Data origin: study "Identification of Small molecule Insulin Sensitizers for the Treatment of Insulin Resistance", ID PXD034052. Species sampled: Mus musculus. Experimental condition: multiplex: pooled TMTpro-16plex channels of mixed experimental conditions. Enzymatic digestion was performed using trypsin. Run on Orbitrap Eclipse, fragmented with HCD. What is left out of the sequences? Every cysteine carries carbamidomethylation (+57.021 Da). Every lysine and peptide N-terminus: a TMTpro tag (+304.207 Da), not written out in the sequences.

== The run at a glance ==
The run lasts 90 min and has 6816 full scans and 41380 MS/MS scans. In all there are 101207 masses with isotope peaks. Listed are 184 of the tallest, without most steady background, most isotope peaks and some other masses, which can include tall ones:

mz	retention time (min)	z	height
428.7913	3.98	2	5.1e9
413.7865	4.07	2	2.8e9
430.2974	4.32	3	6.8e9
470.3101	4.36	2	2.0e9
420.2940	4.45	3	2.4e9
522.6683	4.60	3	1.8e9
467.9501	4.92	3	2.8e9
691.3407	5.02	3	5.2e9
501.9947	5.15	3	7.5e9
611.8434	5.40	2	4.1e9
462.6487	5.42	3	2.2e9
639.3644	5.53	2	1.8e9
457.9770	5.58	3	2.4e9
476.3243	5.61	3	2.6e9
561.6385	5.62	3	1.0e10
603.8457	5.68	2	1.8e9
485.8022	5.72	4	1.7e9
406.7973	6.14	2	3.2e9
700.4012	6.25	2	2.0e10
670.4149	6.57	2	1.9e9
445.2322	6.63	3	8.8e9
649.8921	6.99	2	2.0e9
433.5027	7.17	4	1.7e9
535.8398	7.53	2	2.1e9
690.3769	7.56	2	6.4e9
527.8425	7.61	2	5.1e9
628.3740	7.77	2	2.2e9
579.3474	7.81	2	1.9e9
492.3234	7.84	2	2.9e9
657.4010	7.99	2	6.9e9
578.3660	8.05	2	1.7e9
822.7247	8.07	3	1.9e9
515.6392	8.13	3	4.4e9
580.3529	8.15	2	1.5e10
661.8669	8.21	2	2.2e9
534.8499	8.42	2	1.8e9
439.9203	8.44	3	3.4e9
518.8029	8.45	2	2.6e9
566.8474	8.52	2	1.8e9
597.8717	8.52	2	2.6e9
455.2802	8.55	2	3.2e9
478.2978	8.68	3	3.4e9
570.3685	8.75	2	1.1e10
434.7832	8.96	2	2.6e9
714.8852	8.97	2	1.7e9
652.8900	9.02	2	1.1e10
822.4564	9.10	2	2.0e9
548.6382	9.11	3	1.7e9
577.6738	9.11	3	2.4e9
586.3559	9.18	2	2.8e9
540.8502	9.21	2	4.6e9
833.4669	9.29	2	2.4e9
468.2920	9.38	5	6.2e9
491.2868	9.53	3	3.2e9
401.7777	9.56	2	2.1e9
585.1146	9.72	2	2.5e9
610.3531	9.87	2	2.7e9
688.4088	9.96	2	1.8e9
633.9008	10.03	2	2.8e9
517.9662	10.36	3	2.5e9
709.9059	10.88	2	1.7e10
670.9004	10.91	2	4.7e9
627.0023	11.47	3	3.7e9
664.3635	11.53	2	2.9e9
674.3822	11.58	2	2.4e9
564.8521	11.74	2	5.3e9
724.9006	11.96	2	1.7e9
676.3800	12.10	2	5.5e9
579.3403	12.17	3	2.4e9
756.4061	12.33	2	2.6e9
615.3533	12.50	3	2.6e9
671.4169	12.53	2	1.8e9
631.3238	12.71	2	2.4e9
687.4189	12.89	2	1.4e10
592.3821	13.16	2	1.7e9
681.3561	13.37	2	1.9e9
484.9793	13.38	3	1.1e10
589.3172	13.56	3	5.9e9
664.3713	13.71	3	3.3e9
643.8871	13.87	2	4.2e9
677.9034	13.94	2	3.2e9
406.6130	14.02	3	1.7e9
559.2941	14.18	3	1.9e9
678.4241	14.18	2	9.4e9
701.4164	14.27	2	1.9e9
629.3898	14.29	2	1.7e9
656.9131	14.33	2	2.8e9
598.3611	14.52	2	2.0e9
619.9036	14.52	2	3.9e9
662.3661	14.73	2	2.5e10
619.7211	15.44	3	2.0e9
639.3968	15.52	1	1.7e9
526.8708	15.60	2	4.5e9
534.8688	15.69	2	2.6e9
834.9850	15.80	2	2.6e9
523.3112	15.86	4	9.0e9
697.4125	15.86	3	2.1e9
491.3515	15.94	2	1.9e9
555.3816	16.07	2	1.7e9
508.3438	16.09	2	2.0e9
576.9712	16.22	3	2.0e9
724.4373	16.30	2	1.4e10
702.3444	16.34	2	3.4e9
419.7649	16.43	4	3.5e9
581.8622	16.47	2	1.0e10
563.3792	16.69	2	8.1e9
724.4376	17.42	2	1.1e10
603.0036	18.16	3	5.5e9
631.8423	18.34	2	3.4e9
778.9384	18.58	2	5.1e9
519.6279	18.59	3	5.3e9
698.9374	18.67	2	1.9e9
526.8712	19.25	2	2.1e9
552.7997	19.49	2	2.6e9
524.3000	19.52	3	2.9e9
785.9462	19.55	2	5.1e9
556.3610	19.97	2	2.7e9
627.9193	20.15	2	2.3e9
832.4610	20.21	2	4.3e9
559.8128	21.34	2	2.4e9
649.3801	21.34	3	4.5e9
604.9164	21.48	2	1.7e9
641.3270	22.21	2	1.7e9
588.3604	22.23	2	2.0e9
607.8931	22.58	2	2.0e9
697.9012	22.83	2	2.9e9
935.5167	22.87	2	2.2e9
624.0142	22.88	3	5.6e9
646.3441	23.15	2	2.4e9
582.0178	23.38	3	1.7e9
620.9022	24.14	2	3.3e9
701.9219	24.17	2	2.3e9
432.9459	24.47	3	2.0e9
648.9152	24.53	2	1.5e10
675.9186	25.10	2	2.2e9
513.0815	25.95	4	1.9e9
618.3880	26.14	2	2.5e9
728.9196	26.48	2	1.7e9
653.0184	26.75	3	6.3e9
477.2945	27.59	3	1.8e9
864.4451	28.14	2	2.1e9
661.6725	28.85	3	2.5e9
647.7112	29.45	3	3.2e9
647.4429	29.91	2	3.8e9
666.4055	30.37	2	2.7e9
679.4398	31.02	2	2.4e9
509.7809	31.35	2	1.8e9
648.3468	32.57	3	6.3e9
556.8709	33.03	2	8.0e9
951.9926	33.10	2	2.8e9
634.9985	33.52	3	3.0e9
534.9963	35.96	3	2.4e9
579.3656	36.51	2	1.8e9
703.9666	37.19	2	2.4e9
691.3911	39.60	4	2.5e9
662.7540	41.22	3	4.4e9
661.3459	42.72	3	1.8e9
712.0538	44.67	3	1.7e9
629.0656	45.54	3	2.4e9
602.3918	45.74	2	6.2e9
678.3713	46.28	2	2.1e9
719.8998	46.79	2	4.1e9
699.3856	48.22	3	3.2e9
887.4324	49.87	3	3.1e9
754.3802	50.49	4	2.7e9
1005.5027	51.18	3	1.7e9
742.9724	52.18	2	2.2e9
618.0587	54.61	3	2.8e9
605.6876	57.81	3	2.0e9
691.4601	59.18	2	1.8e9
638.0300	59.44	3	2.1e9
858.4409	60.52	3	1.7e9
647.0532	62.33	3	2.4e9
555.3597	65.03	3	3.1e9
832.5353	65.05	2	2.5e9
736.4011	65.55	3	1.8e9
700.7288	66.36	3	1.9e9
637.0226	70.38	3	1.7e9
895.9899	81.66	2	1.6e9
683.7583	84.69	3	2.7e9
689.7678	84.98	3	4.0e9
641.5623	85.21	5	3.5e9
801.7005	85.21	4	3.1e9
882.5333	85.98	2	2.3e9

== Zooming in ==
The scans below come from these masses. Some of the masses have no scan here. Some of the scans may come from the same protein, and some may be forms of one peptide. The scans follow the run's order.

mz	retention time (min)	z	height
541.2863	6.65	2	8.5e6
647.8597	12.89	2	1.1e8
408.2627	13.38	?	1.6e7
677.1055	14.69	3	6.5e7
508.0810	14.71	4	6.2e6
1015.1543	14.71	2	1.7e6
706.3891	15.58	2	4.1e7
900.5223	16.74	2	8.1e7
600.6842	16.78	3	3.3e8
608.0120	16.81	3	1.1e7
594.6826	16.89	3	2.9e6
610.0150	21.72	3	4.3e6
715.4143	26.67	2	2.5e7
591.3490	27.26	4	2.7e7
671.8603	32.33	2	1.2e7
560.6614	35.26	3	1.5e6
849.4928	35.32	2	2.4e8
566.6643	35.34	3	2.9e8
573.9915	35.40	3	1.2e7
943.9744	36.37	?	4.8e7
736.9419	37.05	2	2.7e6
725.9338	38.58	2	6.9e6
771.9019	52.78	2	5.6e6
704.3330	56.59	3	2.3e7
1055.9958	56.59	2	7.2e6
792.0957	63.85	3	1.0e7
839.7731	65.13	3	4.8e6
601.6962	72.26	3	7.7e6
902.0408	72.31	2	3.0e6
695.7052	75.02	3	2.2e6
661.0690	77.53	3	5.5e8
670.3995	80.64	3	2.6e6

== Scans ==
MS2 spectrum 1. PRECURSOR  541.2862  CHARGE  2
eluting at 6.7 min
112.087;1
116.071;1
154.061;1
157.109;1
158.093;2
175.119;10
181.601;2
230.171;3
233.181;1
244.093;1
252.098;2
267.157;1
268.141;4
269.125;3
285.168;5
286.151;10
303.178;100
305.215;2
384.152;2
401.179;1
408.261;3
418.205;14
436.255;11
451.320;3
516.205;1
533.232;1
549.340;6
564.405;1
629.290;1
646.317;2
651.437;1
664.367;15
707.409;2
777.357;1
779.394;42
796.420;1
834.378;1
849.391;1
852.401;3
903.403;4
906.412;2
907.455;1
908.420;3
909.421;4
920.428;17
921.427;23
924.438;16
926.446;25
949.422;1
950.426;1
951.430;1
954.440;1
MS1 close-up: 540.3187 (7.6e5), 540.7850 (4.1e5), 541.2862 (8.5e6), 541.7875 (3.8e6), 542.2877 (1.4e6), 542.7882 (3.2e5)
Peptide call: MIDDAGR
Estimated confidence: 98%
From: Leucine-rich repeats and immunoglobulin-like domains protein 1 (Lrig1, P70193)
Interpreted peaks: [(303.178, "y3"), (779.394, "b4"), (664.367, "b3"), (418.205, "y4"), (436.255, "b1"), (175.119, "y1"), (286.151, "y3-NH3"), (549.340, "b2"), (285.168, "y3-H2O"), (408.261, "a1"), (305.215, "intact tag"), (158.093, "y1-NH3"), (646.317, "y6"), (907.455, "b6"), (533.232, "y5"), (112.087, "imm. R-NH3"), (401.179, "y4-NH3"), (157.109, "y1-H2O"), (629.290, "y6-NH3"), (244.093, "int. DAG"), (516.205, "y5-NH3")]

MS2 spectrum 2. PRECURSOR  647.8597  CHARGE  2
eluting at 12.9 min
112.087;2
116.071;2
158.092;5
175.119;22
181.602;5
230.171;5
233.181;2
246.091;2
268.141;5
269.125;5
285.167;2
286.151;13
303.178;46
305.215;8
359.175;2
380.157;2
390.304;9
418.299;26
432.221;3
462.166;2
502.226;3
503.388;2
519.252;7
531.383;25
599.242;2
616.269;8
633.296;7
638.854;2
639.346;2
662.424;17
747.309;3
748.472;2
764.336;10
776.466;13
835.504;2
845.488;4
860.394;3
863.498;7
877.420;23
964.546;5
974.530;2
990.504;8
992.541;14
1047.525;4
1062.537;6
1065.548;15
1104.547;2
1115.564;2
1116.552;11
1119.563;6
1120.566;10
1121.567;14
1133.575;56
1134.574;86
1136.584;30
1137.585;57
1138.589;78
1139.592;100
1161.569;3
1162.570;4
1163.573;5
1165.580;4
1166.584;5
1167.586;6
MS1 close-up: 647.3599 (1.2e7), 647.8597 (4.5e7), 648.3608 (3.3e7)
Peptide call: LLMNSEQR
Estimated confidence: 99%
From: Guided entry of tail-anchored proteins factor CAMLG (Camlg, P49070)
Interpreted peaks: [(303.178, "y2"), (418.299, "b1"), (531.383, "b2"), (877.420, "y7"), (175.119, "y1"), (662.424, "b3"), (992.541, "b6"), (776.466, "b4"), (286.151, "y2-NH3"), (764.336, "y6"), (390.304, "a1"), (305.215, "intact tag"), (616.269, "y5-NH3"), (863.498, "b5"), (633.296, "y5"), (519.252, "y4"), (158.092, "y1-NH3"), (964.546, "a6"), (845.488, "b5-H2O"), (860.394, "y7-NH3"), (747.309, "y6-NH3"), (432.221, "y3"), (502.226, "y4-NH3"), (503.388, "a2"), (285.167, "y2-H2O"), (835.504, "a5"), (974.530, "b6-H2O"), (639.346, "prec-NH3(2+)"), (748.472, "a4"), (359.175, "int. LMN"), (638.854, "prec-H2O(2+)"), (112.087, "imm. R-NH3"), (462.166, "int. MNSE")]

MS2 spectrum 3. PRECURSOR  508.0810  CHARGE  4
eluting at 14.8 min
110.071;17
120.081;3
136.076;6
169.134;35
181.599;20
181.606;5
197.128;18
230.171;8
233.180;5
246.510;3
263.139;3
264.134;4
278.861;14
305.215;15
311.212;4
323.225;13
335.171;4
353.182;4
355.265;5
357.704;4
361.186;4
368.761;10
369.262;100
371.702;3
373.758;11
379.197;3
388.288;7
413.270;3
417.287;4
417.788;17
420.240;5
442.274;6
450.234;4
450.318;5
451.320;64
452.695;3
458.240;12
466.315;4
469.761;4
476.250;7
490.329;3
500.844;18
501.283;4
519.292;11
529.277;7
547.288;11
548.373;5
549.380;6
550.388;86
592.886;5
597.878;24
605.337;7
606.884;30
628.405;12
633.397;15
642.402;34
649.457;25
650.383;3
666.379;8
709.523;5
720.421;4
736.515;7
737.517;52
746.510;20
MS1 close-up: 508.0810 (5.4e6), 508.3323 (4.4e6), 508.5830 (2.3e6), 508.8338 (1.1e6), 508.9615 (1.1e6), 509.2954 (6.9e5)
Peptide call: KPPPPSAPVVK
Estimated confidence: 99%
From: SH3 domain-containing kinase-binding protein 1 (Sh3kbp1, Q8R550)
Interpreted peaks: [(369.262, "b1(2+)"), (550.388, "y2"), (451.320, "y1"), (737.517, "b1"), (169.134, "int. PV-CO"), (642.402, "b7(2+)"), (606.884, "b6(2+)"), (649.457, "y3"), (597.878, "b6-H2O(2+)"), (746.510, "y4"), (197.128, "int. PV"), (417.788, "b2(2+)"), (305.215, "intact tag"), (633.397, "b7-H2O(2+)"), (373.758, "y4(2+)"), (547.288, "int. PPPPSA"), (476.250, "int. PPPPS"), (709.523, "a1"), (450.234, "int. PPPSA"), (353.182, "int. PPSA"), (466.315, "b3(2+)"), (379.197, "int. PPPS")]

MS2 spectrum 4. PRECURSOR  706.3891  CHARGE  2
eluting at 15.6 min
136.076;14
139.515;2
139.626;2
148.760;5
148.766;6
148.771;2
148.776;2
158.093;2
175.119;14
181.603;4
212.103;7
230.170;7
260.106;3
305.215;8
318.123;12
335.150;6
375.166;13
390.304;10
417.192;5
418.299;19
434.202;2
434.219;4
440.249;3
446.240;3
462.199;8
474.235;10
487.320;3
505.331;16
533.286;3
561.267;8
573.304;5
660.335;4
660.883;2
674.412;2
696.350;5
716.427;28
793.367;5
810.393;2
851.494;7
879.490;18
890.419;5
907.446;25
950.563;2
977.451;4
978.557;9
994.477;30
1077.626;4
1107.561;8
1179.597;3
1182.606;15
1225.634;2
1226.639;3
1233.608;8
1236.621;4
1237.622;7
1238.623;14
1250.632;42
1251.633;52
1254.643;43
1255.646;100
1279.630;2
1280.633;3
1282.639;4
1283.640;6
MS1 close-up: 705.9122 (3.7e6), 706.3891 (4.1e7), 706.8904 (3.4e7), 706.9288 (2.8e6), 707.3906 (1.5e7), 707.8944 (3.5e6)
Peptide call: LSPNYVVCR
Estimated confidence: 99%
From: Carbonic anhydrase-related protein (Ca8, P28651)
Interpreted peaks: [(994.477, "y8"), (716.427, "b4"), (907.446, "y7"), (418.299, "b1"), (879.490, "b5"), (505.331, "b2"), (136.076, "imm. Y"), (175.119, "y1"), (375.166, "int. PNY"), (318.123, "y2-NH3"), (474.235, "int. PNYV"), (390.304, "a1"), (978.557, "b6"), (305.215, "intact tag"), (462.199, "int. SPNY"), (851.494, "a5"), (335.150, "y2"), (890.419, "y7-NH3"), (696.350, "y5"), (793.367, "y6-NH3"), (573.304, "int. PNYVV"), (417.192, "y3-NH3"), (434.219, "y3"), (1077.626, "b7"), (977.451, "y8-NH3"), (533.286, "y4"), (487.320, "b2-H2O"), (158.093, "y1-NH3"), (950.563, "a6"), (810.393, "y6")]

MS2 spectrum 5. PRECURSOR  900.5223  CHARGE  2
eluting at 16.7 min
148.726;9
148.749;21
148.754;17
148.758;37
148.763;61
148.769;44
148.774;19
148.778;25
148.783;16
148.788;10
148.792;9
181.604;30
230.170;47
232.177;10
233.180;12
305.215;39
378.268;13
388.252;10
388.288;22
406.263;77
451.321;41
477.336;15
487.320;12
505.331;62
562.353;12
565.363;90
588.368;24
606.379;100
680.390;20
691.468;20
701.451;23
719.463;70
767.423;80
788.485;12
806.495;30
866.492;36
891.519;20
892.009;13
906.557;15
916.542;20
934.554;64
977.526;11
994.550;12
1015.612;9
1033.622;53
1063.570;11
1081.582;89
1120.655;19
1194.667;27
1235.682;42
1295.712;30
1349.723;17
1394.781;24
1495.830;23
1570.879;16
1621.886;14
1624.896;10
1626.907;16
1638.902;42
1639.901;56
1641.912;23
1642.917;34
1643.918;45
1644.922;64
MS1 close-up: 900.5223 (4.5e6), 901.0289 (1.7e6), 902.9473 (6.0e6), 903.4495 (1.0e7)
Peptide call: TVTISQVSDNK
Estimated confidence: 99%
From: SH3 domain-containing kinase-binding protein 1 (Sh3kbp1, Q8R550)
Interpreted peaks: [(606.379, "b3"), (565.363, "y2"), (1081.582, "y7"), (767.423, "y4"), (406.263, "b1"), (719.463, "b4"), (934.554, "b6"), (505.331, "b2"), (1033.622, "b7"), (1235.682, "b9"), (451.321, "y1"), (305.215, "intact tag"), (866.492, "y5"), (1295.712, "y9"), (806.495, "b5"), (1194.667, "y8"), (1394.781, "y10"), (588.368, "b3-H2O"), (701.451, "b4-H2O"), (691.468, "a4"), (680.390, "y3"), (916.542, "b6-H2O"), (891.519, "prec-H2O(2+)"), (1120.655, "b8"), (1349.723, "b10"), (477.336, "a2"), (906.557, "a6"), (378.268, "a1"), (892.009, "prec-NH3(2+)"), (994.550, "y6"), (487.320, "b2-H2O"), (788.485, "b5-H2O"), (1063.570, "y7-H2O"), (977.526, "y6-NH3"), (1015.612, "b7-H2O")]

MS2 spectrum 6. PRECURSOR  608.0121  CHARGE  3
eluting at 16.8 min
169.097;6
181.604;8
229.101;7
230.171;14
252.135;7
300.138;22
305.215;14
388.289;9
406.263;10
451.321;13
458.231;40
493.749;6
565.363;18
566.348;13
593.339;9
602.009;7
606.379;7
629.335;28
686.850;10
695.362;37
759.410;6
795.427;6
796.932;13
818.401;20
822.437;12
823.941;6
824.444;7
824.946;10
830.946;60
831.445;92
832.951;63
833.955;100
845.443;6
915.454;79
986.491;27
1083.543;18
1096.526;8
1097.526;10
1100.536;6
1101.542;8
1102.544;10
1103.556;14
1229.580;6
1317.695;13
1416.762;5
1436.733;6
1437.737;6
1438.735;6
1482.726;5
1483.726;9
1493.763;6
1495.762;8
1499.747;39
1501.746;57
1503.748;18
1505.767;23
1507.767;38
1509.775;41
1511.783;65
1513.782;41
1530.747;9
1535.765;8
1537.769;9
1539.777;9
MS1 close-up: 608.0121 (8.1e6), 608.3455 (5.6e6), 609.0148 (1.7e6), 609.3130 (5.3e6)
Peptide call: TVTISQVSDNK, carrying a sodium ion in place of a proton (+21.982 Da) at an undetermined site
Estimated confidence: 35%
From: SH3 domain-containing kinase-binding protein 1 (Sh3kbp1, Q8R550), if the peptide is right
Interpreted peaks: [(565.363, "y2"), (1103.556, "y7"), (305.215, "intact tag"), (451.321, "y1"), (1317.695, "y9"), (406.263, "b1"), (606.379, "b3"), (602.009, "prec-H2O(3+)"), (1416.762, "y10")]

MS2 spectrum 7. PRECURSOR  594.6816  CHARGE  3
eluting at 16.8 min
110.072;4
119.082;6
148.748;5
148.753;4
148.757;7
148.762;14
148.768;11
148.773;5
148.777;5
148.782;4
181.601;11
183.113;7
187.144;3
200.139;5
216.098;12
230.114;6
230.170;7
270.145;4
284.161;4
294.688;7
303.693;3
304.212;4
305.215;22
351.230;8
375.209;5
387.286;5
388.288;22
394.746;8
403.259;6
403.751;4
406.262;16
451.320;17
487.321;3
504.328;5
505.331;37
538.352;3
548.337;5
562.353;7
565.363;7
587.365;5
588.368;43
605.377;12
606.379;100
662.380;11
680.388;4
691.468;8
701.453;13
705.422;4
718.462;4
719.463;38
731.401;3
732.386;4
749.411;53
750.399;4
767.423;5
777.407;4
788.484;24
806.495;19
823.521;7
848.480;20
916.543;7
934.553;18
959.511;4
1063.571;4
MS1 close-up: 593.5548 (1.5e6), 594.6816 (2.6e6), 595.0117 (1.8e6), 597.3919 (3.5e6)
Peptide call: no confident match

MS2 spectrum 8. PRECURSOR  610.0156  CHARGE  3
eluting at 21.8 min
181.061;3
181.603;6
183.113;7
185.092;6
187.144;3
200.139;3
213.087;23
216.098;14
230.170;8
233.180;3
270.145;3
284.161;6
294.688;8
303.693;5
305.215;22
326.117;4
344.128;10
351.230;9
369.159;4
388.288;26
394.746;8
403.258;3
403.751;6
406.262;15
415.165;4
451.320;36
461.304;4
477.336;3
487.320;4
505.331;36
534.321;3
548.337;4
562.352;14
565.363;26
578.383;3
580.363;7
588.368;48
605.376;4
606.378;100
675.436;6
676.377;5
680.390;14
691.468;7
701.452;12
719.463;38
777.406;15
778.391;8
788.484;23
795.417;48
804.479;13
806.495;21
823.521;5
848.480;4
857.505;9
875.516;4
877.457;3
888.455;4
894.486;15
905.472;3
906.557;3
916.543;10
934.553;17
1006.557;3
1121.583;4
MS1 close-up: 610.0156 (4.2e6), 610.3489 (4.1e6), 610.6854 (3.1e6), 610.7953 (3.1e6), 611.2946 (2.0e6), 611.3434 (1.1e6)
Against scan 5, the neutral mass is about 27.99 Da heavier. Shared peaks include that scan's b2, b3, b4, b5, b6, y1, y2 and y3. Moved by the same mass: that scan's y4 to 795.417, y5 to 894.486.
Peptide call: TVTISQVS(+27.99)DNK
Estimated confidence: 90%
From: SH3 domain-containing kinase-binding protein 1 (Sh3kbp1, Q8R550)
Interpreted peaks: [(606.378, "b3"), (795.417, "y4"), (588.368, "b3-H2O"), (719.463, "b4"), (505.331, "b2"), (451.320, "y1"), (565.363, "y2"), (788.484, "b5-H2O"), (305.215, "intact tag"), (806.495, "b5"), (934.553, "b6"), (894.486, "y5"), (777.406, "y4-H2O"), (406.262, "b1"), (680.390, "y3"), (216.098, "int. SQ"), (701.452, "b4-H2O"), (916.543, "b6-H2O"), (778.391, "y4-NH3"), (691.468, "a4"), (487.320, "b2-H2O"), (548.337, "y2-NH3"), (477.336, "a2"), (906.557, "a6"), (877.457, "y5-NH3"), (578.383, "a3")]

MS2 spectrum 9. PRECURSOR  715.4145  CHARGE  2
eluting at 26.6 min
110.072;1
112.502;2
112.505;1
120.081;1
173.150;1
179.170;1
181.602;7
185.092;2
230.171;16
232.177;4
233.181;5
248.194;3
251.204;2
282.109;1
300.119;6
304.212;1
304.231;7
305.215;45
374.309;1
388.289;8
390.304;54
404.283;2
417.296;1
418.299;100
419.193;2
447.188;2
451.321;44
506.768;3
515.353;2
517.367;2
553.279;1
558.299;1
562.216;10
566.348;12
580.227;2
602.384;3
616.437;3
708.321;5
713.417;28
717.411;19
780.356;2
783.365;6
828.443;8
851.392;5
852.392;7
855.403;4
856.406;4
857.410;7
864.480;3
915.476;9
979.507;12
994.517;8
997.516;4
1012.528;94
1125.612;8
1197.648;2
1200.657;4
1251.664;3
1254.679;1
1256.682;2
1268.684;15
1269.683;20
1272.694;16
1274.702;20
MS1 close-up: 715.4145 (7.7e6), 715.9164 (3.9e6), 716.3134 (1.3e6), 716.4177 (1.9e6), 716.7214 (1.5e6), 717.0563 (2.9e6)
Peptide call: LPSDFDK
Estimated confidence: 99%
From: SH3 domain-containing kinase-binding protein 1 (Sh3kbp1, Q8R550)
Interpreted peaks: [(418.299, "b1"), (1012.528, "y6"), (390.304, "a1"), (305.215, "intact tag"), (451.321, "y1"), (713.417, "y3"), (717.411, "b4"), (979.507, "b6"), (566.348, "y2"), (562.216, "int. PSDFD"), (915.476, "y5"), (828.443, "y4"), (994.517, "y6-H2O"), (300.119, "int. PSD"), (864.480, "b5"), (506.768, "y6(2+)"), (602.384, "b3"), (447.188, "int. PSDF"), (515.353, "b2"), (185.092, "int. PS"), (282.109, "int. PSD-H2O"), (120.081, "imm. F")]

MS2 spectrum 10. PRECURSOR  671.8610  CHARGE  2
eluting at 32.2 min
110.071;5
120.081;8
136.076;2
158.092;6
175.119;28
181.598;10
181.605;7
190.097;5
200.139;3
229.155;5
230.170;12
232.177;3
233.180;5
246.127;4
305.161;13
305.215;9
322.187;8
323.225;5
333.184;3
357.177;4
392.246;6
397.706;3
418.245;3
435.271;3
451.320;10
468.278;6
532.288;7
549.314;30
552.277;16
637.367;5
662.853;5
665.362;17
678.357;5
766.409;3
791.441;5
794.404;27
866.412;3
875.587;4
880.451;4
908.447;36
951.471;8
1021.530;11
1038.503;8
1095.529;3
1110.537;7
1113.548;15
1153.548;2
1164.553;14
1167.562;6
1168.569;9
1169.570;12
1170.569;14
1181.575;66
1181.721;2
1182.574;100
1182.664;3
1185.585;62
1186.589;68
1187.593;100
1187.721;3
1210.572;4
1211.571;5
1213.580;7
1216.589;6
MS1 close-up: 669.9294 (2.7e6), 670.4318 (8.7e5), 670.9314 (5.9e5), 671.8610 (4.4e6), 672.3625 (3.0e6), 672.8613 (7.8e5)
Peptide call: SCIENIFR
Estimated confidence: 99%
From: Inositol-3-phosphate synthase 1 (Isyna1, Q9JHU9)
Interpreted peaks: [(908.447, "b5"), (549.314, "y4"), (175.119, "y1"), (794.404, "b4"), (665.362, "b3"), (552.277, "b2"), (305.161, "y2-NH3"), (1021.530, "b6"), (305.215, "intact tag"), (951.471, "y7"), (322.187, "y2"), (120.081, "imm. F"), (532.288, "y4-NH3"), (158.092, "y1-NH3"), (392.246, "b1"), (791.441, "y6"), (662.853, "prec-H2O(2+)"), (637.367, "a3"), (678.357, "y5"), (357.177, "int. IEN"), (880.451, "a5"), (435.271, "y3"), (418.245, "y3-NH3"), (766.409, "a4")]

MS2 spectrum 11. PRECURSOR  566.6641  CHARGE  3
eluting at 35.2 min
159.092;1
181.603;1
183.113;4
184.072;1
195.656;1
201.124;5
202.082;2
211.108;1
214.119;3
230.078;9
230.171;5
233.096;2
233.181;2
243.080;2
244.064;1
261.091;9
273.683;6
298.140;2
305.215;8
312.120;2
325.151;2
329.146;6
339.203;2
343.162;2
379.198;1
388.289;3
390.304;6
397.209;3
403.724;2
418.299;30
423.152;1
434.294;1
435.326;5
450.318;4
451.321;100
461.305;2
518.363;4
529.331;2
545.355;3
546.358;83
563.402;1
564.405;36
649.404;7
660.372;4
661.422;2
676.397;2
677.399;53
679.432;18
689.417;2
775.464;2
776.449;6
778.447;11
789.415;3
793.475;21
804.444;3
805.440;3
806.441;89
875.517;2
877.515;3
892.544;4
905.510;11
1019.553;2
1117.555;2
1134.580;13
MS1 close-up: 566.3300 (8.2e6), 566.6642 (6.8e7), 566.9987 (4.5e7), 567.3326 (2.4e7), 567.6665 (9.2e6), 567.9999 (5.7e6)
Peptide call: LQMEVNDIK
Estimated confidence: 99%
From: SH3 domain-containing kinase-binding protein 1 (Sh3kbp1, Q8R550)
Interpreted peaks: [(451.321, "y1"), (806.441, "b4"), (546.358, "b2"), (677.399, "b3"), (564.405, "y2"), (418.299, "b1"), (793.475, "y4"), (679.432, "y3"), (1134.580, "b7"), (905.510, "b5"), (778.447, "a4"), (261.091, "int. ME"), (230.078, "int. ND"), (305.215, "intact tag"), (649.404, "a3"), (329.146, "int. VND"), (390.304, "a1"), (776.449, "y4-NH3"), (660.372, "b3-NH3"), (518.363, "a2"), (892.544, "y5"), (214.119, "int. VN"), (789.415, "b4-NH3"), (877.515, "a5"), (875.517, "y5-NH3"), (202.082, "int. ND-CO"), (343.162, "int. EVN"), (233.096, "int. ME-CO"), (529.331, "b2-NH3"), (775.464, "y4-H2O"), (325.151, "int. EVN-H2O"), (243.080, "int. ME-H2O"), (1019.553, "b6"), (1117.555, "b7-NH3"), (661.422, "y3-H2O"), (434.294, "y1-NH3")]

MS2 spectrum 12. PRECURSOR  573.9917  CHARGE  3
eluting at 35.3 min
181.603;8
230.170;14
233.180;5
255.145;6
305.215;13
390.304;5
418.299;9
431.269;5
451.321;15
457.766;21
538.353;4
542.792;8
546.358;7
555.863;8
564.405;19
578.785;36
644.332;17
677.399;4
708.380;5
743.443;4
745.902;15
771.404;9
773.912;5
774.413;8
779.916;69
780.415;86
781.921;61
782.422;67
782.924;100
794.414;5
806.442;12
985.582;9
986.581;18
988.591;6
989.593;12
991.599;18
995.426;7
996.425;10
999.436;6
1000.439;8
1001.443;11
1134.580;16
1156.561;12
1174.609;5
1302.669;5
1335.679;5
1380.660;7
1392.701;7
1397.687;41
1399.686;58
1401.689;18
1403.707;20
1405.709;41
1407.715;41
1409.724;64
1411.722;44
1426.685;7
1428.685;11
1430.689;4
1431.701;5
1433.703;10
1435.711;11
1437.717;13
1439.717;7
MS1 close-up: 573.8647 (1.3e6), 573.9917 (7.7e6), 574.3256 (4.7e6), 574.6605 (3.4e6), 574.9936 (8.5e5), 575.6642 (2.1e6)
Peptide call: LQMEVNDIK plus a sodium ion in place of a proton (+21.982 Da), site not determined
Estimated confidence: 40%
From: SH3 domain-containing kinase-binding protein 1 (Sh3kbp1, Q8R550), if the peptide is right
Interpreted peaks: [(457.766, "y5(2+)"), (564.405, "y2"), (451.321, "y1"), (305.215, "intact tag"), (806.442, "b4"), (1156.561, "b7"), (418.299, "b1"), (546.358, "b2"), (1302.669, "y8"), (390.304, "a1"), (1174.609, "y7"), (677.399, "b3")]

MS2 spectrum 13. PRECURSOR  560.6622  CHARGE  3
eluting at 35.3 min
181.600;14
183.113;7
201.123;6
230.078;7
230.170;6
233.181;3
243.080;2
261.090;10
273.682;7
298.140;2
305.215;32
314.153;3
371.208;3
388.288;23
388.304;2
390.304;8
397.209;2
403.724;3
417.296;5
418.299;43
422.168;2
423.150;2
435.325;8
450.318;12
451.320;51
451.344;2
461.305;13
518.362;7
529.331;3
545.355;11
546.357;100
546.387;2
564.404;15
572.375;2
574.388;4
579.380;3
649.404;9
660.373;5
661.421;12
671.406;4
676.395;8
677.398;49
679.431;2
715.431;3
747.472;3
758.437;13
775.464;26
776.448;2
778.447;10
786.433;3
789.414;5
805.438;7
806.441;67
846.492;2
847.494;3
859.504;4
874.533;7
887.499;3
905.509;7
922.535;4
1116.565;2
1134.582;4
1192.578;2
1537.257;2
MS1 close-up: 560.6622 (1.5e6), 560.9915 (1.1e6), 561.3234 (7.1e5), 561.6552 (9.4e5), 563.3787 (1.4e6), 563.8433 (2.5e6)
Compared with scan 11, this peptide measures about 18.01 Da lighter. Recurring here: that scan's b1, b2, b3, b4, b5, y1 and y2. Shifted by that mass: that scan's b7 to 1116.565, y3 to 661.421, y4 to 775.464, y5 to 874.533.
Peptide call: LQMEVND(-18.01)IK
Estimated confidence: 85%
From: SH3 domain-containing kinase-binding protein 1 (Sh3kbp1, Q8R550)
Interpreted peaks: [(546.357, "b2"), (806.441, "b4"), (451.320, "y1"), (677.398, "b3"), (418.299, "b1"), (305.215, "intact tag"), (775.464, "y4"), (564.404, "y2"), (758.437, "y4-NH3"), (661.421, "y3"), (778.447, "a4"), (261.090, "int. ME"), (649.404, "a3"), (390.304, "a1"), (905.509, "b5"), (518.362, "a2"), (874.533, "y5"), (789.414, "b4-NH3"), (660.373, "b3-NH3"), (887.499, "b5-H2O"), (529.331, "b2-NH3"), (1116.565, "b7"), (243.080, "int. ME-H2O")]

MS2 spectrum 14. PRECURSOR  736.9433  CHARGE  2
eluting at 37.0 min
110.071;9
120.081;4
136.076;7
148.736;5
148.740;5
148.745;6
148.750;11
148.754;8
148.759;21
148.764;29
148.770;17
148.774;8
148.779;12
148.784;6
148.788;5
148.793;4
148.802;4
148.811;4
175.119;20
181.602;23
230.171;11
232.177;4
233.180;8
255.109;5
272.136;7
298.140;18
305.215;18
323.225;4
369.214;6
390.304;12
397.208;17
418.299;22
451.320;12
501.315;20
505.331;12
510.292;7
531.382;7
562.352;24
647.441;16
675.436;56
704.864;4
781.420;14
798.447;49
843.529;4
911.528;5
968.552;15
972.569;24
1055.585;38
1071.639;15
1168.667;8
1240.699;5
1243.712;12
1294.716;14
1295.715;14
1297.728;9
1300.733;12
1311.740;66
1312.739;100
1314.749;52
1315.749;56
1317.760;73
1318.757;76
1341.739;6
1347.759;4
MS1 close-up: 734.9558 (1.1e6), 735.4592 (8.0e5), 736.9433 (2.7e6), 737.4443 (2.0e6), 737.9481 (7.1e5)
Peptide call: LSGIPAEVINR
Estimated confidence: 99%
From: Guided entry of tail-anchored proteins factor CAMLG (Camlg, P49070)
Interpreted peaks: [(675.436, "b4"), (798.447, "y7"), (1055.585, "y10"), (972.569, "b7"), (562.352, "b3"), (418.299, "b1"), (501.315, "y4"), (175.119, "y1"), (305.215, "intact tag"), (298.140, "int. PAE"), (397.208, "int. PAEV"), (647.441, "a4"), (1071.639, "b8"), (968.552, "y9"), (781.420, "y7-NH3"), (505.331, "b2"), (390.304, "a1"), (272.136, "y2-NH3"), (510.292, "int. PAEVI"), (911.528, "y8"), (843.529, "b6")]

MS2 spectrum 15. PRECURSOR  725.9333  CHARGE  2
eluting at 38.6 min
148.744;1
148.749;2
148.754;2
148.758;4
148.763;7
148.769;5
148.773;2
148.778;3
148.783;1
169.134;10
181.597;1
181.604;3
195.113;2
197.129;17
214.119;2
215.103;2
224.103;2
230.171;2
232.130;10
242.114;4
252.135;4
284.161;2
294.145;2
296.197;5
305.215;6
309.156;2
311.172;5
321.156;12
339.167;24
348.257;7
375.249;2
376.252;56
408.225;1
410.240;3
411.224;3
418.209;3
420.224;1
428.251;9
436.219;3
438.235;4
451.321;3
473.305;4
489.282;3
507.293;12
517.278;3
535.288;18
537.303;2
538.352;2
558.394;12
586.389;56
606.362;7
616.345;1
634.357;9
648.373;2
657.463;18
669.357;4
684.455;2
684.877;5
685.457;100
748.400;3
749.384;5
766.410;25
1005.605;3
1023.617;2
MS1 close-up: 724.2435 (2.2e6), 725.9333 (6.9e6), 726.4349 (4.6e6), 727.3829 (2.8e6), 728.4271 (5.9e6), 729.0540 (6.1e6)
Peptide call: APLVPPGSPVVN
Estimated confidence: 99%
From: Inositol-3-phosphate synthase 1 (Isyna1, Q9JHU9)
Interpreted peaks: [(685.457, "b4"), (586.389, "b3"), (376.252, "b1"), (766.410, "y8"), (339.167, "int. PPGS"), (657.463, "a4"), (535.288, "int. PPGSPV"), (197.129, "int. VP"), (558.394, "a3"), (169.134, "int. VP-CO"), (232.130, "y2"), (428.251, "y4"), (348.257, "a1"), (305.215, "intact tag"), (296.197, "int. PVV"), (749.384, "y8-NH3"), (473.305, "b2"), (438.235, "int. PGSPV"), (252.135, "int. PPG"), (242.114, "int. PGS"), (669.357, "y7"), (1005.605, "b8-H2O"), (748.400, "y8-H2O"), (436.219, "int. PPGSP"), (411.224, "y4-NH3"), (410.240, "y4-H2O"), (537.303, "int. PGSPVV"), (1023.617, "b8"), (284.161, "int. SPV"), (224.103, "int. PGS-H2O"), (215.103, "y2-NH3"), (214.119, "y2-H2O"), (195.113, "int. PP")]

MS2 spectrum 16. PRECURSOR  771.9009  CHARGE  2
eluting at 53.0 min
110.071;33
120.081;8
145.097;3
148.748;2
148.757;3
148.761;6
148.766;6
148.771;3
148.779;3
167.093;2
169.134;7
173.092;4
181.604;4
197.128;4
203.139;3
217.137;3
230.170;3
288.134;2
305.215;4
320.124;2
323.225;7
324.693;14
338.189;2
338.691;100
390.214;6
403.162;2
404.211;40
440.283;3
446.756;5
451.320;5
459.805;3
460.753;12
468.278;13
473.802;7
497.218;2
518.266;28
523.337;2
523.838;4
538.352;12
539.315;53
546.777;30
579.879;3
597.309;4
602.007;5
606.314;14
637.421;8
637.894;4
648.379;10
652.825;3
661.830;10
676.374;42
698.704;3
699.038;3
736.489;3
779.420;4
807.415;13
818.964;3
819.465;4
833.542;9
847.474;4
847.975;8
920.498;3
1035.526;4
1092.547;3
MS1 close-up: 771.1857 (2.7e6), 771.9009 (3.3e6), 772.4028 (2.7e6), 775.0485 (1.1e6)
Peptide call: unassigned

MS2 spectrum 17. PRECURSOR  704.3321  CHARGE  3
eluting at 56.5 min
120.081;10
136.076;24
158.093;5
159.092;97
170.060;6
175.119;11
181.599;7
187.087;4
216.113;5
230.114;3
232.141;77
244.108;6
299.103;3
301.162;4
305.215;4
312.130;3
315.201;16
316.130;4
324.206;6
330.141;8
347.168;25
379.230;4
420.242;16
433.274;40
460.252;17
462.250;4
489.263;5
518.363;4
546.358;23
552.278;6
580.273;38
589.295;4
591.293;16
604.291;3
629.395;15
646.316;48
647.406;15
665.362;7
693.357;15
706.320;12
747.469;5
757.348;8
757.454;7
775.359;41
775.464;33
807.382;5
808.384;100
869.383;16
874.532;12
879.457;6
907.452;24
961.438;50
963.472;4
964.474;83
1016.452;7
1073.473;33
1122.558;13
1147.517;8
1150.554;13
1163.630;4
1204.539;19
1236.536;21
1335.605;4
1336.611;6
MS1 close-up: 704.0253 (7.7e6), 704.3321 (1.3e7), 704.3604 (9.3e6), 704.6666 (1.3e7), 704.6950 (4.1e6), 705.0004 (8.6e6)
Peptide call: DCIDVGWWEGELN(+0.98)GR
Estimated confidence: 99%
From: SH3 domain-containing kinase-binding protein 1 (Sh3kbp1, Q8R550)
Interpreted peaks: [(808.384, "b4"), (159.092, "imm. W"), (964.474, "b6"), (232.141, "y2"), (961.438, "y8"), (646.316, "y6"), (775.359, "y7"), (580.273, "b2"), (347.168, "y3"), (907.452, "b5"), (1204.539, "y10"), (460.252, "y4"), (420.242, "b1"), (693.357, "b3"), (1122.558, "a7"), (1150.554, "b7"), (175.119, "y1"), (330.141, "y3-NH3"), (1147.517, "y9"), (757.348, "y7-H2O"), (665.362, "a3"), (552.278, "a2"), (244.108, "int. GW"), (879.457, "a5"), (158.093, "y1-NH3"), (216.113, "int. GW-CO"), (589.295, "y5"), (316.130, "int. WE"), (305.215, "intact tag")]

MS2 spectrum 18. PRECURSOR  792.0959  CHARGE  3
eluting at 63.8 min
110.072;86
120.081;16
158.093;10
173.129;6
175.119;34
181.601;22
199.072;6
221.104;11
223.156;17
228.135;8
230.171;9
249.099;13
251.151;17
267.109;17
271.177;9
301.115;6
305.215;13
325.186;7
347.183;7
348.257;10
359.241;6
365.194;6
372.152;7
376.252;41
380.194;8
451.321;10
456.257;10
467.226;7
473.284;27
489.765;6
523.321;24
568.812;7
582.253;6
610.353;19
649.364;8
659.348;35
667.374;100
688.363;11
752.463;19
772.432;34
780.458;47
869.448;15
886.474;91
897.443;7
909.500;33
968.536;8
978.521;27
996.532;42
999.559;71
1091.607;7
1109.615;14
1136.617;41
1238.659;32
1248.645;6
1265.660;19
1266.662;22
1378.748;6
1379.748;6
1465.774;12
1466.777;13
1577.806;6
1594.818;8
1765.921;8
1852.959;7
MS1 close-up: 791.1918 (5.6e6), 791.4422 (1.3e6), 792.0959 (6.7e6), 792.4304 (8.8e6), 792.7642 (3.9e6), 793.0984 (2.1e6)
Peptide call: AFSGLESLEHLNLGENAIR
Estimated confidence: 99%
From: Leucine-rich repeats and immunoglobulin-like domains protein 1 (Lrig1, P70193)
Interpreted peaks: [(667.374, "b4"), (886.474, "y8"), (110.072, "imm. H"), (999.559, "y9"), (780.458, "b5"), (996.532, "b7"), (376.252, "b1"), (1136.617, "y10"), (659.348, "y6"), (175.119, "y1"), (772.432, "y7"), (909.500, "b6"), (1238.659, "b9"), (473.284, "y4"), (978.521, "b7-H2O"), (523.321, "b2"), (1266.662, "y11+i"), (1265.660, "y11"), (752.463, "a5"), (610.353, "b3"), (267.109, "int. EH"), (251.151, "int. HL"), (223.156, "int. HL-CO"), (120.081, "imm. F"), (869.448, "y8-NH3"), (1109.615, "b8"), (1466.777, "y13+i"), (305.215, "intact tag"), (249.099, "int. EH-H2O"), (1465.774, "y13"), (688.363, "b10(2+)"), (348.257, "a1"), (456.257, "y4-NH3"), (158.093, "y1-NH3"), (271.177, "y2-NH3"), (228.135, "int. LN"), (380.194, "int. LEH"), (968.536, "a7"), (649.364, "b4-H2O"), (1594.818, "y14"), (1091.607, "b8-H2O"), (372.152, "int. GENA"), (568.812, "y10(2+)"), (467.226, "int. SLEH"), (359.241, "y3"), (365.194, "int. HLN"), (301.115, "int. GEN"), (1379.748, "y12+i"), (1577.806, "y14-NH3"), (1378.748, "y12"), (1248.645, "y11-NH3")]

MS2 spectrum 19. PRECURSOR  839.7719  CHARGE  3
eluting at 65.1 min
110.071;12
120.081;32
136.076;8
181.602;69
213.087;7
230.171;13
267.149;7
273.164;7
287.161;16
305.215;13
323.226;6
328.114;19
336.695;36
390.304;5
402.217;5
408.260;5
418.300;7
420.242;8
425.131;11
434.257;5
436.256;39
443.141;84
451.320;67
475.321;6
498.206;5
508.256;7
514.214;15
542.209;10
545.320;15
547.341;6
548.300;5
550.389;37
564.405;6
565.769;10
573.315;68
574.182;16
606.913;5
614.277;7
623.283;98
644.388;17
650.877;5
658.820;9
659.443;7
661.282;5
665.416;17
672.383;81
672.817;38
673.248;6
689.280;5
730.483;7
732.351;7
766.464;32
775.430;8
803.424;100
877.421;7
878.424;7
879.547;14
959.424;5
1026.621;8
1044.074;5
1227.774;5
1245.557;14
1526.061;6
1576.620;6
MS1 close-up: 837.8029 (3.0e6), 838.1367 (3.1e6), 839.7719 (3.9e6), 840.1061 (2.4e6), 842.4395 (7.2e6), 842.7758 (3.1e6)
Peptide call: MHVMPDDDVFFITDVK
Estimated confidence: 99%
From: Leucine-rich repeats and immunoglobulin-like domains protein 1 (Lrig1, P70193)
Interpreted peaks: [(803.424, "b4"), (623.283, "b8(2+)"), (443.141, "int. PDDD"), (672.383, "b3"), (573.315, "b2"), (451.320, "y1"), (436.256, "b1"), (672.817, "b9(2+)"), (550.389, "y2"), (336.695, "b3(2+)"), (120.081, "imm. F"), (766.464, "y4"), (328.114, "int. PDD"), (644.388, "a3"), (665.416, "y3"), (287.161, "b2(2+)"), (545.320, "a2"), (879.547, "y5"), (1245.557, "b8"), (305.215, "intact tag"), (110.071, "imm. H"), (542.209, "int. PDDDV"), (565.769, "b7(2+)"), (775.430, "a4"), (1026.621, "y6"), (614.277, "b8-H2O(2+)"), (213.087, "int. PD"), (508.256, "b6(2+)"), (408.260, "a1"), (689.280, "int. PDDDVF"), (402.217, "b4(2+)")]

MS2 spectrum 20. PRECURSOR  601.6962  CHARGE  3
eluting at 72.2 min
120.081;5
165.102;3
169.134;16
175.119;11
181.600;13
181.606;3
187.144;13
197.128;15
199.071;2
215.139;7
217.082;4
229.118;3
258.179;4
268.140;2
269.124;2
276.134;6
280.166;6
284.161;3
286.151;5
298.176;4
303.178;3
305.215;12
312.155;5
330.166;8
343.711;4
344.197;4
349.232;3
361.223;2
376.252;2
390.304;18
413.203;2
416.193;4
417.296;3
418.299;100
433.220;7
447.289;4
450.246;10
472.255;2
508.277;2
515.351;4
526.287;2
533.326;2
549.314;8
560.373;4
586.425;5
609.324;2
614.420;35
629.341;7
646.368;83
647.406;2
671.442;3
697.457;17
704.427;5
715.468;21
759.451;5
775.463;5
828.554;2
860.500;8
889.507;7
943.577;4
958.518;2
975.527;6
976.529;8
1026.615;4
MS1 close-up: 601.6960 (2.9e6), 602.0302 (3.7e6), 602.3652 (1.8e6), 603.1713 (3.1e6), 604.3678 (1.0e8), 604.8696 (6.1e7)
Peptide call: IPVTLDTIPVFQR
Estimated confidence: 99%
From: Neutral alpha-glucosidase C (Ganc, Q8BVW0)
Interpreted peaks: [(418.299, "b1"), (646.368, "y5"), (614.420, "b3"), (715.468, "b4"), (390.304, "a1"), (697.457, "b4-H2O"), (169.134, "int. PV-CO"), (197.128, "int. PV"), (187.144, "int. TL-CO"), (305.215, "intact tag"), (175.119, "y1"), (450.246, "y3"), (549.314, "y4"), (330.166, "int. TLD"), (860.500, "y7"), (629.341, "y5-NH3"), (433.220, "y3-NH3"), (215.139, "int. TL"), (280.166, "int. PVT-H2O"), (975.527, "y8"), (276.134, "int. FQ"), (120.081, "imm. F"), (586.425, "a3"), (286.151, "y2-NH3"), (312.155, "int. TLD-H2O"), (759.451, "y6"), (344.197, "int. PVF"), (515.351, "b2"), (943.577, "b6"), (1026.615, "b7-H2O"), (298.176, "int. PVT"), (217.082, "int. DT"), (303.178, "y2"), (229.118, "int. LD"), (472.255, "int. PVFQ"), (526.287, "int. PVTLD"), (828.554, "b5"), (199.071, "int. DT-H2O")]

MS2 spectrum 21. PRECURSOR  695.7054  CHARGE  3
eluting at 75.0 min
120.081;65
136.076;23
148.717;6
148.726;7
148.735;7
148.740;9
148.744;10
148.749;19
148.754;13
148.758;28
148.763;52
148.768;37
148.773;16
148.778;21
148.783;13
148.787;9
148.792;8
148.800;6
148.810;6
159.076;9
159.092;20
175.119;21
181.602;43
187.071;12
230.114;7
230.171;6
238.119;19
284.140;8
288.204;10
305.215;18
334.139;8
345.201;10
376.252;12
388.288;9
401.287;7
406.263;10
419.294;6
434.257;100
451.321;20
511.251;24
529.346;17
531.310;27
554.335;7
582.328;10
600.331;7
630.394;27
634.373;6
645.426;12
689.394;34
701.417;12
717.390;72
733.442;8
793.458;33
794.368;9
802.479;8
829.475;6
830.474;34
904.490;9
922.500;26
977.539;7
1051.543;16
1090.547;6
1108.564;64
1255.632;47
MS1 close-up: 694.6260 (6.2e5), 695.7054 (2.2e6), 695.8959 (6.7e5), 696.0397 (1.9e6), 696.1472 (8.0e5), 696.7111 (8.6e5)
Peptide call: EPWLFGEEYTQLIR
Estimated confidence: 99%
From: Neutral alpha-glucosidase C (Ganc, Q8BVW0)
Interpreted peaks: [(434.257, "b1"), (717.390, "b3"), (120.081, "imm. F"), (1108.564, "y9"), (1255.632, "y10"), (830.474, "b4"), (689.394, "a3"), (793.458, "y6"), (630.394, "y5"), (531.310, "b2"), (922.500, "y7"), (136.076, "imm. Y"), (175.119, "y1"), (159.092, "imm. W"), (305.215, "intact tag"), (529.346, "y4"), (1051.543, "y8"), (187.071, "int. GE"), (288.204, "y2"), (406.263, "a1"), (904.490, "y7-H2O"), (159.076, "int. GE-CO"), (334.139, "int. FGE"), (802.479, "a4"), (284.140, "int. PW"), (230.114, "int. TQ"), (977.539, "b5"), (401.287, "y3"), (1090.547, "y9-H2O")]

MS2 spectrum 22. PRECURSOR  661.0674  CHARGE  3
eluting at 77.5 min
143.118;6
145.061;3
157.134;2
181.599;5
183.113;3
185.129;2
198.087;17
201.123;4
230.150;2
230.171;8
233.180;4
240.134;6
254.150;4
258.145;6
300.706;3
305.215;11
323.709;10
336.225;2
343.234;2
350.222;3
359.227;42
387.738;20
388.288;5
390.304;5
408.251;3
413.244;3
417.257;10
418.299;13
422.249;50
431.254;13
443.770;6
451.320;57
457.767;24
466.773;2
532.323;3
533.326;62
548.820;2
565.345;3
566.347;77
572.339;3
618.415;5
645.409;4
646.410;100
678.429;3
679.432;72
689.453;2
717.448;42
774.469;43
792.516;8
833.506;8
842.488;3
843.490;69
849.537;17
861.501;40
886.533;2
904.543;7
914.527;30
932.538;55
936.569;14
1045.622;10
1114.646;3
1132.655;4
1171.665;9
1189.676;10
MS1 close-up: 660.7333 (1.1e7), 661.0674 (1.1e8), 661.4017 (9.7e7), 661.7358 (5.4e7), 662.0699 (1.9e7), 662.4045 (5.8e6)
Peptide call: IDLAGSALSGILDK
Estimated confidence: 99%
From: SH3 domain-containing kinase-binding protein 1 (Sh3kbp1, Q8R550)
Interpreted peaks: [(646.410, "b3"), (566.347, "y2"), (679.432, "y3"), (843.490, "b6-H2O"), (533.326, "b2"), (451.320, "y1"), (932.538, "b7"), (774.469, "b5"), (717.448, "b4"), (861.501, "b6"), (914.527, "b7-H2O"), (849.537, "y5"), (936.569, "y6"), (418.299, "b1"), (305.215, "intact tag"), (1045.622, "b8"), (1189.676, "b10"), (1171.665, "b10-H2O"), (833.506, "a6"), (792.516, "y4"), (904.543, "a7"), (258.145, "int. LSG"), (240.134, "int. LSG-H2O"), (618.415, "a3"), (390.304, "a1"), (1132.655, "b9"), (201.123, "int. LS"), (183.113, "int. LS-H2O"), (1114.646, "b9-H2O"), (145.061, "int. GS"), (689.453, "a4"), (157.134, "int. LA-CO"), (185.129, "int. LA")]

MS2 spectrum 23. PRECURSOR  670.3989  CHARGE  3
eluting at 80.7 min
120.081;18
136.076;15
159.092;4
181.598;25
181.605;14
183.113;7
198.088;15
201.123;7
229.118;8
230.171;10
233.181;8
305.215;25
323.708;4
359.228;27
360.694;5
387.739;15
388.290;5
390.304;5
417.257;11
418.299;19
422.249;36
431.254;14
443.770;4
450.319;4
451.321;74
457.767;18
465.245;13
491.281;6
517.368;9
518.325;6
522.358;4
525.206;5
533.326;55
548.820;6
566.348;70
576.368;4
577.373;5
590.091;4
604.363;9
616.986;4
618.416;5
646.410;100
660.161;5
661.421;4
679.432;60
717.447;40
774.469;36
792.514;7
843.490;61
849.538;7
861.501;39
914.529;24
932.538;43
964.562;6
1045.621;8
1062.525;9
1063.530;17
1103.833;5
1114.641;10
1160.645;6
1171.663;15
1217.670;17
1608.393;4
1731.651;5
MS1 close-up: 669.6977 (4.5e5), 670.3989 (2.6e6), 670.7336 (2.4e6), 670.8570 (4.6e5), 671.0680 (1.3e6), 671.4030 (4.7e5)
Against scan 22, the neutral mass is about 27.99 Da heavier. Recurring here: scan 22's b6, b7, b8, y1, y2, y3, y4 and y5. Moved by the same mass: that scan's b9 to 1160.645, b10 to 1217.670, y6 to 964.562.
Peptide call: IDLAGSALS(+27.99)GILDK
Estimated confidence: 90%
From: SH3 domain-containing kinase-binding protein 1 (Sh3kbp1, Q8R550)
Interpreted peaks: [(646.410, "b3"), (451.321, "y1"), (566.348, "y2"), (843.490, "b6-H2O"), (679.432, "y3"), (533.326, "b2"), (932.538, "b7"), (717.447, "b4"), (861.501, "b6"), (774.469, "b5"), (305.215, "intact tag"), (914.529, "b7-H2O"), (418.299, "b1"), (1217.670, "b10"), (229.118, "int. DL"), (1045.621, "b8"), (201.123, "int. DL-CO"), (849.538, "y5"), (792.514, "y4"), (1160.645, "b9"), (964.562, "y6"), (618.416, "a3"), (390.304, "a1"), (661.421, "y3-H2O")]

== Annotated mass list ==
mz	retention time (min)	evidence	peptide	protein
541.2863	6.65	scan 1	MIDDAGR	Lrig1
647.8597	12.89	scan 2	LLMNSEQR	Camlg
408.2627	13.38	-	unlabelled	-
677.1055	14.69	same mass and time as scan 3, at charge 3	KPPPPSAPVVK	Sh3kbp1
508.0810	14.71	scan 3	KPPPPSAPVVK	Sh3kbp1
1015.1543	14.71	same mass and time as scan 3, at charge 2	KPPPPSAPVVK	Sh3kbp1
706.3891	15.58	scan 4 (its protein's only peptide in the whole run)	LSPNYVVCR	Ca8 (rests on one peptide)
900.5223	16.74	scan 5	TVTISQVSDNK	Sh3kbp1
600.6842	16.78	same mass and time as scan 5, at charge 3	TVTISQVSDNK	Sh3kbp1
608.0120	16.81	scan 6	TVTISQVSDNK plus a sodium ion in place of a proton (+21.982 Da), site not determined (only a guess)	Sh3kbp1, if the peptide is right
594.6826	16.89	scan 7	unlabelled	-
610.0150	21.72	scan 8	TVTISQVS(+27.99)DNK	Sh3kbp1
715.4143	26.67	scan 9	LPSDFDK	Sh3kbp1
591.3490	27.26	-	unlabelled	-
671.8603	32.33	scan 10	SCIENIFR	Isyna1
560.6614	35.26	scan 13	LQMEVND(-18.01)IK	Sh3kbp1
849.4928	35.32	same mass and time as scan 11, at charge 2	LQMEVNDIK	Sh3kbp1
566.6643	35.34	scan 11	LQMEVNDIK	Sh3kbp1
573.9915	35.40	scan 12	LQMEVNDIK with a sodium ion in place of a proton (+21.982 Da); the site is not settled (only a guess)	Sh3kbp1, if the peptide is right
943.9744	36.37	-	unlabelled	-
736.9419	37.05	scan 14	LSGIPAEVINR	Camlg
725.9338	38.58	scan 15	APLVPPGSPVVN	Isyna1
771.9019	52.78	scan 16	unlabelled	-
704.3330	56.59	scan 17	DCIDVGWWEGELN(+0.98)GR	Sh3kbp1
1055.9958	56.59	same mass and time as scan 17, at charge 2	DCIDVGWWEGELN(+0.98)GR	Sh3kbp1
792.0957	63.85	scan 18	AFSGLESLEHLNLGENAIR	Lrig1
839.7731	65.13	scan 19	MHVMPDDDVFFITDVK	Lrig1
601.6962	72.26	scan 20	IPVTLDTIPVFQR	Ganc
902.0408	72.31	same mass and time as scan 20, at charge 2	IPVTLDTIPVFQR	Ganc
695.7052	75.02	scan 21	EPWLFGEEYTQLIR	Ganc
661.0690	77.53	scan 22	IDLAGSALSGILDK	Sh3kbp1
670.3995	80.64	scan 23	IDLAGSALS(+27.99)GILDK	Sh3kbp1

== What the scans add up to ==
- Scans 1, 18 and 19: 3 peptides of Leucine-rich repeats and immunoglobulin-like domains protein 1 (Lrig1, P70193). These scans cover residues 403-421, 650-665 and 756-762 of its 1091 residues.
- Scans 2 and 14: 2 peptides of Guided entry of tail-anchored proteins factor CAMLG (Camlg, P49070). These scans cover residues 34-41 and 247-257 of its 294 residues.
- Scans 3, 5, 8, 9, 11, 13, 17, 22 and 23: 6 peptides of SH3 domain-containing kinase-binding protein 1 (Sh3kbp1, Q8R550). These scans cover residues 344-358, 370-376, 383-393, 483-496, 580-590 and 695-703 of its 709 residues. Scans 6 and 12 may belong here too.
- Scans 10 and 15: 2 peptides of Inositol-3-phosphate synthase 1 (Isyna1, Q9JHU9). These scans cover residues 466-477 and 484-491 of its 557 residues.
- Scans 20 and 21: 2 peptides of Neutral alpha-glucosidase C (Ganc, Q8BVW0). These scans cover residues 638-651 and 746-758 of its 898 residues.